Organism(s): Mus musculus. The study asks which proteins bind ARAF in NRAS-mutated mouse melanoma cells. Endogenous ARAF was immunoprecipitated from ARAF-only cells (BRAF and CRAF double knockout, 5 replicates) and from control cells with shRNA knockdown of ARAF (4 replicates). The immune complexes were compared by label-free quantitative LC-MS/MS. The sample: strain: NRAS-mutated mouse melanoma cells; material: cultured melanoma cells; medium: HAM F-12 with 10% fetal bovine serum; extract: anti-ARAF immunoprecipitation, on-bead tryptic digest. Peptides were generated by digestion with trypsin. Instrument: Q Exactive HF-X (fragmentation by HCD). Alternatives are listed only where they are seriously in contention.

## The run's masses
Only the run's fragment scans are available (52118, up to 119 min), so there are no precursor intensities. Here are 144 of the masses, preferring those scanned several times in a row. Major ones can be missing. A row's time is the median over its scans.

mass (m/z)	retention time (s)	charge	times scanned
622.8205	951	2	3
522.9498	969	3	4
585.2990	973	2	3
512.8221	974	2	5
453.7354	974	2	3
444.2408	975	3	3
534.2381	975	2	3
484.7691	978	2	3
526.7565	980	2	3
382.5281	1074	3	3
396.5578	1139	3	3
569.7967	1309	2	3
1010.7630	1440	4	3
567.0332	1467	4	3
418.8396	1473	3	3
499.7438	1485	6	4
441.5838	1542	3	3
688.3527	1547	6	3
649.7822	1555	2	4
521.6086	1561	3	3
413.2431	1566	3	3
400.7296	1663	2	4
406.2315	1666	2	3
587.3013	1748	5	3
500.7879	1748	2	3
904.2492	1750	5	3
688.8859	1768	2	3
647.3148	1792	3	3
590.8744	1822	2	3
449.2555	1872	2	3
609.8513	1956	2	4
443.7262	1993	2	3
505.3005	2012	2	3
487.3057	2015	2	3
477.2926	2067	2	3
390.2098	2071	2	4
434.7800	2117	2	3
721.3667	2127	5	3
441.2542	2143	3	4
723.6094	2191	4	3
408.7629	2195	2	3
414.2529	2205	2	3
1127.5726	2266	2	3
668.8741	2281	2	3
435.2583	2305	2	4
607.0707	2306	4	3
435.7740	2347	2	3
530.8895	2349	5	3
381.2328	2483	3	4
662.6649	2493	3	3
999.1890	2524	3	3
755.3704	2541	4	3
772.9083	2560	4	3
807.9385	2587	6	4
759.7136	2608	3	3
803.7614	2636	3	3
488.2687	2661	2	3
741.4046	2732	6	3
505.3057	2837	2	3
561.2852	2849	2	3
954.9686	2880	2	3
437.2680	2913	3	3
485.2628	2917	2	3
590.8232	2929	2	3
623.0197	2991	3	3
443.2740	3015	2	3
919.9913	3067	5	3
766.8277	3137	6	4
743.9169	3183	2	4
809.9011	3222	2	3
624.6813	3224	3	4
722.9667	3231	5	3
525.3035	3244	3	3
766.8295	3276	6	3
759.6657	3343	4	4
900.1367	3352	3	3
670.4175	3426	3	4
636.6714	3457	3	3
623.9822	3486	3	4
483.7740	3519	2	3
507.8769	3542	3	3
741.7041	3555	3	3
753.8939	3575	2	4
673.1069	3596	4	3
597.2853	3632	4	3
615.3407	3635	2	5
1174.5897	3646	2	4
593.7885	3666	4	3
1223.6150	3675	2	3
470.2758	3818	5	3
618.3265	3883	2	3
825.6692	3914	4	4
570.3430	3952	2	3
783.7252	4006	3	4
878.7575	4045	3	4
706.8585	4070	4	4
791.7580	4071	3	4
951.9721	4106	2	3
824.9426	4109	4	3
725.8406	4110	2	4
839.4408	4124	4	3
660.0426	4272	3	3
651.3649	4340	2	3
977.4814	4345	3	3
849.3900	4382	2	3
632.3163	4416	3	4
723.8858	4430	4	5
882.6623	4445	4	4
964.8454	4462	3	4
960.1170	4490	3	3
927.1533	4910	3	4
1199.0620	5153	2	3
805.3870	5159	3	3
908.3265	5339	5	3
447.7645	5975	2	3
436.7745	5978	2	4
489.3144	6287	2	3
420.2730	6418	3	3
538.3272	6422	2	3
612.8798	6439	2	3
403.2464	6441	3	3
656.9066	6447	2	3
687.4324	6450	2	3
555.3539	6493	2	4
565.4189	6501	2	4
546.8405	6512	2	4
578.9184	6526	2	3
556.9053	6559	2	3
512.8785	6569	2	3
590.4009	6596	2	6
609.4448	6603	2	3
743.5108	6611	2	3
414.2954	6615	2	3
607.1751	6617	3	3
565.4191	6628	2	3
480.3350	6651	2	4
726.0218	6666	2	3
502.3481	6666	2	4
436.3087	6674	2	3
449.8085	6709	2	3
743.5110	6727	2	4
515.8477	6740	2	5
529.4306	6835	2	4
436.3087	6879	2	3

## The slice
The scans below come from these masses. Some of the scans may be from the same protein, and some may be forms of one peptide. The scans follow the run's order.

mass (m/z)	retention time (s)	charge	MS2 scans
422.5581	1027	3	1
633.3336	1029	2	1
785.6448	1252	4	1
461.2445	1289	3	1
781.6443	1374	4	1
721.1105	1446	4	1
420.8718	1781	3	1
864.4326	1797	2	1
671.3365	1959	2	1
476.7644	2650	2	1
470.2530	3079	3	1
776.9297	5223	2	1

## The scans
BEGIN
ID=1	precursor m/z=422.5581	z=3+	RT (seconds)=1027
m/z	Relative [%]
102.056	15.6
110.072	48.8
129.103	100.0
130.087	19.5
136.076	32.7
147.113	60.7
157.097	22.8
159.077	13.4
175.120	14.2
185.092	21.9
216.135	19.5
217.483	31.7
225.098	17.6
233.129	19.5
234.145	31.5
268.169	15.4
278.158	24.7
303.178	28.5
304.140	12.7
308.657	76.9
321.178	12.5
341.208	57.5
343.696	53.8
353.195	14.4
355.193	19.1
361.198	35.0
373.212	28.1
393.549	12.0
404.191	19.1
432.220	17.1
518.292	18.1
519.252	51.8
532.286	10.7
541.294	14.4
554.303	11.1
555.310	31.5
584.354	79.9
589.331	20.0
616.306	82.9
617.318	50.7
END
What each peak is:
* 175.120 = y1+ +R
* 303.178 = y2+ +Q
* 432.220 = y3+ +E
* 519.252 = y4+ +S
* 616.306 = y5+ +P
* 308.657 = y5++
* 541.294 = y9++
* 361.198 = y9+++
* 393.549 = y10+++ +P
* 185.092 = b2+ +SP
* 532.286 = y9-H2O++
* 304.140 = b3-H2O+
* 157.097 = a2+
* 353.195 = internal-HSK
* 102.056 = imm(E)
* 110.072 = imm(H)
Candidate sequences:
  SPHSKLPSEQR	99%

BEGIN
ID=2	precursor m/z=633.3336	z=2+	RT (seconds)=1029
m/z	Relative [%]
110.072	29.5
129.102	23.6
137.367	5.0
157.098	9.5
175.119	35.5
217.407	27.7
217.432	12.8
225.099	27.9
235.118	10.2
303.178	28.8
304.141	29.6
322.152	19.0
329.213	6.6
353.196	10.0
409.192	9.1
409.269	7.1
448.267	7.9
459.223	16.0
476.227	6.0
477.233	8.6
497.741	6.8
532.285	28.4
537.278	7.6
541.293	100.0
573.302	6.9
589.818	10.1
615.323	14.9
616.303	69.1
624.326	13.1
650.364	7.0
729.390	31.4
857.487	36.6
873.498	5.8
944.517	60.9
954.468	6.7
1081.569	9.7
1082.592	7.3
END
The same neutral mass as scan 1, in a different charge state and at about the same time. The peaks in common include scan 1's y1+, y2+, y5+ and y9++.
What each peak is:
* 175.119 = y1+ +R
* 303.178 = y2+ +Q
* 616.303 = y5+ +PSE
* 729.390 = y6+ +L
* 857.487 = y7+ +K
* 944.517 = y8+ +S
* 1081.569 = y9+ +H
* 541.293 = y9++
* 589.818 = y10++ +P
* 322.152 = b3+ +SPH
* 537.278 = b5+ +SK
* 650.364 = b6+ +L
* 532.285 = y9-H2O++
* 304.141 = b3-H2O+
* 157.098 = a2+
* 624.326 = prec-H2O++
* 225.099 = internal-HS
* 235.118 = internal-PH
* 353.196 = internal-HSK
* 110.072 = imm(H)
Candidate sequences:
  SPHSKLPSEQR	99%

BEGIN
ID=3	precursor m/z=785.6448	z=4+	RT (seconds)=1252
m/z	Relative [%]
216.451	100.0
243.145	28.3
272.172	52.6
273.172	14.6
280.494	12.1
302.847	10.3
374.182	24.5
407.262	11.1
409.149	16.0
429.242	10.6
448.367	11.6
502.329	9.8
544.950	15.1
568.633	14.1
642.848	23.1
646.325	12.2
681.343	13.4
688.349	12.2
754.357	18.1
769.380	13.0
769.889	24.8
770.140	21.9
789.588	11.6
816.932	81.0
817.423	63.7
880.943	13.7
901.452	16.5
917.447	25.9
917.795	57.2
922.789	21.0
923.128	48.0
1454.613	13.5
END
What each peak is:
* 272.172 = y2+ +PR
* 642.848 = y12++
* 816.932 = y16++
* 544.950 = y16+++
* 568.633 = y17+++ +A
* 880.943 = y18++ +G
* 922.789 = y30+++
* 243.145 = b3+ +GGK
* 374.182 = b4+ +M
* 754.357 = b18++
* 923.128 = y30+++ iso1
Candidate sequences:
  GGKMPGGPKPGGGPGM(ox)GAPGGHPKPPHRGGGEPR	55%
  other	45%

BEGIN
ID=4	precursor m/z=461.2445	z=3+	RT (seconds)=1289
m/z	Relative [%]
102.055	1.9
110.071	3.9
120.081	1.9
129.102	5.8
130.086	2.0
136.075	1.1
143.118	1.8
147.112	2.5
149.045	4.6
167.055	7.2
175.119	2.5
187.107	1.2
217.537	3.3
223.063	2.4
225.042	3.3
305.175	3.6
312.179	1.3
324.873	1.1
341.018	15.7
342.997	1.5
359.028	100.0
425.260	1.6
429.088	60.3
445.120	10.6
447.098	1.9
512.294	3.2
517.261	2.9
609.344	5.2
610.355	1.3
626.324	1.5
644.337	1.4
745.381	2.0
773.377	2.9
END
What each peak is:
* 175.119 = y1+ +R
* 312.179 = y2+ +H
* 425.260 = y3+ +L
* 512.294 = y4+ +S
* 609.344 = y5+ +P
* 305.175 = y5++
* 644.337 = b6+
* 773.377 = b7+ +E
* 626.324 = b6-H2O+
* 745.381 = a7+
* 102.055 = imm(E)
* 110.071 = imm(H)
Candidate sequences:
  IERSASEPSLHR	90%

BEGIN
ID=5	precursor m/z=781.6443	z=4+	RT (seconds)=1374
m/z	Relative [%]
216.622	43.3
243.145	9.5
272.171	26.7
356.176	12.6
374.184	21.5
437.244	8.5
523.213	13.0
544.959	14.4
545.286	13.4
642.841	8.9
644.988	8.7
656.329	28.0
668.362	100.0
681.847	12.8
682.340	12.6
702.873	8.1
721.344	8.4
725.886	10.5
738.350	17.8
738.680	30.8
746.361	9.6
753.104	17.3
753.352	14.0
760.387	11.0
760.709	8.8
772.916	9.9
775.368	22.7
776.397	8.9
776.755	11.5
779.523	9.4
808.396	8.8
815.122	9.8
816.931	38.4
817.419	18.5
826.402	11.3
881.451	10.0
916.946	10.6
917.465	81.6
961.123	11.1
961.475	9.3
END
What each peak is:
* 272.171 = y2+ +PR
* 642.841 = y12++
* 816.931 = y16++
* 544.959 = y16+++
* 917.465 = y30+++
* 243.145 = b3+ +GGK
* 374.184 = b4+ +M
* 682.340 = b8+
* 746.361 = b18++
* 702.873 = y13-NH3++
* 356.176 = b4-H2O+
Candidate sequences:
  GGKMPGGPKPGGGPGMGAPGGHPKPPHRGGGEPR	60%
  other	40%

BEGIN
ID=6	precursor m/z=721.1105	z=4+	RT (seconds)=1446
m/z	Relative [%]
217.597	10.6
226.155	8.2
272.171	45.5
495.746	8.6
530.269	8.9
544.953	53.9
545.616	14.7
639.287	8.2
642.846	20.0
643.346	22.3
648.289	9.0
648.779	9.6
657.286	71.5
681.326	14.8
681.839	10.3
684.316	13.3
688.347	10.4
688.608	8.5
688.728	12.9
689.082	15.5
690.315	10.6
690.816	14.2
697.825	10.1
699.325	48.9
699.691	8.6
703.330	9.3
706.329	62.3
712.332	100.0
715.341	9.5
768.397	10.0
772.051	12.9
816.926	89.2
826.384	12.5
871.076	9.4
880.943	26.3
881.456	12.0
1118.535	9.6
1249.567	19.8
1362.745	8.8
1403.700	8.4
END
What each peak is:
* 272.171 = y2+ +PR
* 530.269 = y10++
* 642.846 = y12++ +PK
* 768.397 = y15++ +GGH
* 816.926 = y16++ +P
* 544.953 = y16+++
* 880.943 = y18++ +GA
* 772.051 = y25+++
* 688.347 = y30++++
* 495.746 = b12++
* 1249.567 = b15+ +MGA
* 643.346 = y12++ iso1
Candidate sequences:
  MPGGPKPGGGPGMGAPGGHPKPPHRGGGEPR	90%

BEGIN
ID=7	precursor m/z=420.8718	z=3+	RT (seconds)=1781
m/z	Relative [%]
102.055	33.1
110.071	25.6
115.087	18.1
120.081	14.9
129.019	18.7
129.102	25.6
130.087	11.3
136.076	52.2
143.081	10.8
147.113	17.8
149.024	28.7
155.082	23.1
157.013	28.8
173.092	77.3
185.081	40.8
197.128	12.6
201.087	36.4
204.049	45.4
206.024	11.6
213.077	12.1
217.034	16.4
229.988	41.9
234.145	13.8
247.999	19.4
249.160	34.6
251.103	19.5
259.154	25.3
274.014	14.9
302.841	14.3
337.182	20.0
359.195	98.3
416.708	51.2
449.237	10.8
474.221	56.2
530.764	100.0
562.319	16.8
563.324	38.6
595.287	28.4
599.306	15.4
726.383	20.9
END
What each peak is:
* 359.195 = y6++
* 416.708 = y7++ +D
* 474.221 = y8++ +D
* 530.764 = y9++ +L
* 595.287 = y10++ +E
* 201.087 = b2+ +AE
* 599.306 = y5-NH3+
* 173.092 = a2+
* 102.055 = imm(E)
Candidate sequences:
  AELDDTPMRGR	99%

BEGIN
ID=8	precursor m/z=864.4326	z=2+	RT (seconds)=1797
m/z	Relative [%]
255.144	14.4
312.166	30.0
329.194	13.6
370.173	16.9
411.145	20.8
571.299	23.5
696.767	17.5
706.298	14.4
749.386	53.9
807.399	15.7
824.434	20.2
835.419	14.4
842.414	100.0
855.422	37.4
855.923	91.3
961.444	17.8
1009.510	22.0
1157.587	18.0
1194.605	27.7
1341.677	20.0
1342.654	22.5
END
What each peak is:
* 329.194 = y3+ +GPR
* 571.299 = y6+ +GGQ
* 824.434 = y9+ +GPV
* 1009.510 = y12+ +GGA
* 1194.605 = y14+ +GQ
* 1341.677 = y15+ +F
* 749.386 = y16++ +R
* 961.444 = b10+
* 1157.587 = b12+ +PV
* 255.144 = y2-NH3+
* 312.166 = y3-NH3+
* 807.399 = y9-NH3+
* 370.173 = b3-NH3+
* 855.422 = prec-H2O++
* 855.923 = prec-NH3++
Candidate sequences:
  TERFGQGGAGPVGGQGPR	90%

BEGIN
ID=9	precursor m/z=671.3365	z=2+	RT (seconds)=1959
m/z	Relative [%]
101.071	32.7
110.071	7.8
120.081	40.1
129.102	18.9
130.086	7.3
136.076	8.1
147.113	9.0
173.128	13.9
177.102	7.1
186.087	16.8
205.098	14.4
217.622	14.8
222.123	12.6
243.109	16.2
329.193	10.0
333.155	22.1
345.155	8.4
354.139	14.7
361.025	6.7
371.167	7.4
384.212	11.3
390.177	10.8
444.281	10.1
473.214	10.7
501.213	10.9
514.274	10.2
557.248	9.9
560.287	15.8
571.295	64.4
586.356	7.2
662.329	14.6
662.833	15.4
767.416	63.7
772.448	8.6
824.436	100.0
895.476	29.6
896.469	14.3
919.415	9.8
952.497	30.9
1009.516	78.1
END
Compared with scan 8, the neutral mass is about 386.19 Da lighter. Shared peaks include scan 8's y3+, y6+, y9+ and y12+.
What each peak is:
* 329.193 = y3+ +GPR
* 514.274 = y5+ +GQ
* 571.295 = y6+ +G
* 767.416 = y8+ +PV
* 384.212 = y8++
* 824.436 = y9+ +G
* 895.476 = y10+ +A
* 952.497 = y11+ +G
* 1009.516 = y12+ +G
* 205.098 = b2+ +FG
* 333.155 = b3+ +Q
* 390.177 = b4+ +G
* 501.213 = b6-NH3+
* 557.248 = b7-H2O+
* 177.102 = a2+
* 662.329 = prec-H2O++
* 186.087 = internal-GQ
* 243.109 = internal-GQG
* 101.071 = imm(Q)
* 120.081 = imm(F)
* 662.833 = prec-H2O++ iso1
Candidate sequences:
  FGQGGAGPVGGQGPR	99%

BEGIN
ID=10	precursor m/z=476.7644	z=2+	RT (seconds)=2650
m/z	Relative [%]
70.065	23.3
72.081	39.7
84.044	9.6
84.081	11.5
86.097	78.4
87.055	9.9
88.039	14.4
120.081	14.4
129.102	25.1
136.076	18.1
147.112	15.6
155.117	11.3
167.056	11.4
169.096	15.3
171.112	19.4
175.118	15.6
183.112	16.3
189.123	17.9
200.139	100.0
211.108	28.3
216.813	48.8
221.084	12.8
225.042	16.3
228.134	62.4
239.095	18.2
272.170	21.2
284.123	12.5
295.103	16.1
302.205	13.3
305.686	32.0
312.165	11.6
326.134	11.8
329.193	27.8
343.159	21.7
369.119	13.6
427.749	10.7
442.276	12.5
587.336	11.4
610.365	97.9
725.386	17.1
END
What each peak is:
* 175.118 = y1+ +R
* 329.193 = y3+ +PG
* 442.276 = y4+ +L
* 610.365 = y6+ +PA
* 305.686 = y6++
* 725.386 = y7+ +D
* 228.134 = b2+ +NL
* 343.159 = b3+ +D
* 312.165 = y3-NH3+
* 211.108 = b2-NH3+
* 326.134 = b3-NH3+
* 87.055 = a1+
* 200.139 = a2+
* 169.096 = internal-PA
* 284.123 = internal-DPA
* 70.065 = imm(P)
* 86.097 = imm(L/I)
* 88.039 = imm(D)
Candidate sequences:
  NLDPALPGR	99%

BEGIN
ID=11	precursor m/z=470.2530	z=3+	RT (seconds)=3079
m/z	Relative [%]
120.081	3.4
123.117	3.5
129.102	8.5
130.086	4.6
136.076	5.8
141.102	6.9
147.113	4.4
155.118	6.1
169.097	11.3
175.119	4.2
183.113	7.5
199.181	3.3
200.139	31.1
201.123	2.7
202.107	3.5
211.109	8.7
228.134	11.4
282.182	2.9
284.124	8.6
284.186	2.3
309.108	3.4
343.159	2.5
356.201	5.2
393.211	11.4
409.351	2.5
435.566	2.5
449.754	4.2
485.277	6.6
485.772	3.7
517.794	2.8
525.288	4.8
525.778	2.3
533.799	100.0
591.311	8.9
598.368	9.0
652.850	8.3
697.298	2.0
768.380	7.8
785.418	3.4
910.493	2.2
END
Relative to scan 10, the neutral mass is about 456.22 Da heavier. The peaks in common include that scan's b2+, b3+ and y1+. Shifted by that mass, divided by the ion's charge: scan 10's y3+ to 785.418 (y7+ here), y6++ to 533.799 (y10++ here).
What each peak is:
* 175.119 = y1+ +R
* 785.418 = y7+
* 393.211 = y7++
* 449.754 = y8++ +L
* 485.277 = y9++ +A
* 533.799 = y10++ +P
* 356.201 = y10+++
* 591.311 = y11++ +D
* 228.134 = b2+ +NL
* 343.159 = b3+ +D
* 525.288 = y10-NH3++
* 211.109 = b2-NH3+
* 200.139 = a2+
* 141.102 = internal-PA-CO
* 169.097 = internal-PA
* 282.182 = internal-PAL
* 284.124 = internal-DPA
Candidate sequences:
  NLDPALPGRWGGR	99%

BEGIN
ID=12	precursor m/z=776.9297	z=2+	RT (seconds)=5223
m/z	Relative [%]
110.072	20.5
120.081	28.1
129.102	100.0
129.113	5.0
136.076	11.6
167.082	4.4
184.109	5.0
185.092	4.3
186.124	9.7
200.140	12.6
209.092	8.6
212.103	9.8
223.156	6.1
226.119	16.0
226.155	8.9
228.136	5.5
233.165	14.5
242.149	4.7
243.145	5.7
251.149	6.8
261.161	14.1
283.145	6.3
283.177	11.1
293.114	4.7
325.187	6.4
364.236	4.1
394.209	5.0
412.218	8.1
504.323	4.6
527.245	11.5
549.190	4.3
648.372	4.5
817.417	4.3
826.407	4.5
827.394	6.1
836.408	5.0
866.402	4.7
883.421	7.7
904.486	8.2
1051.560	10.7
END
What each peak is: none
Candidate sequences: no reliable match

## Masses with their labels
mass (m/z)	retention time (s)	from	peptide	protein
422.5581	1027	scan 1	SPHSKLPSEQR	Araf
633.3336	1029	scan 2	SPHSKLPSEQR	Araf
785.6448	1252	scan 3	GGKMPGGPKPGGGPGM(ox)GAPGGHPKPPHRGGGEPR (uncertain)	Sfpq, if the peptide is right
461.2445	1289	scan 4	IERSASEPSLHR	Araf
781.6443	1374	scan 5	GGKMPGGPKPGGGPGMGAPGGHPKPPHRGGGEPR (uncertain)	Sfpq, if the peptide is right
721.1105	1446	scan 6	MPGGPKPGGGPGMGAPGGHPKPPHRGGGEPR	Sfpq
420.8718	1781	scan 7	AELDDTPMRGR	Sfpq
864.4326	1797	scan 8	TERFGQGGAGPVGGQGPR	Sfpq
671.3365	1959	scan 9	FGQGGAGPVGGQGPR	Sfpq
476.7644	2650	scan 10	NLDPALPGR	Morf4l2
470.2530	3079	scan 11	NLDPALPGRWGGR	Morf4l2
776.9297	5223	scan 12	unknown	-

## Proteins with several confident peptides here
- Scans 1, 2 and 4: 2 peptides of Serine/threonine-protein kinase A-Raf (Araf, P04627). These scans cover residues 267-277 and 575-586 of its 604 residues.
- Scans 6, 7, 8 and 9: 4 peptides of Splicing factor, proline- and glutamine-rich (Sfpq, Q8VIJ6). These scans cover residues 204-234, 342-352 and 656-673 of its 699 residues. Scans 3 and 5 may belong here too.
- Scans 10 and 11: 2 peptides of Mortality factor 4-like protein 2 (Morf4l2, Q9R0Q4). These scans cover residues 50-62 of its 288 residues.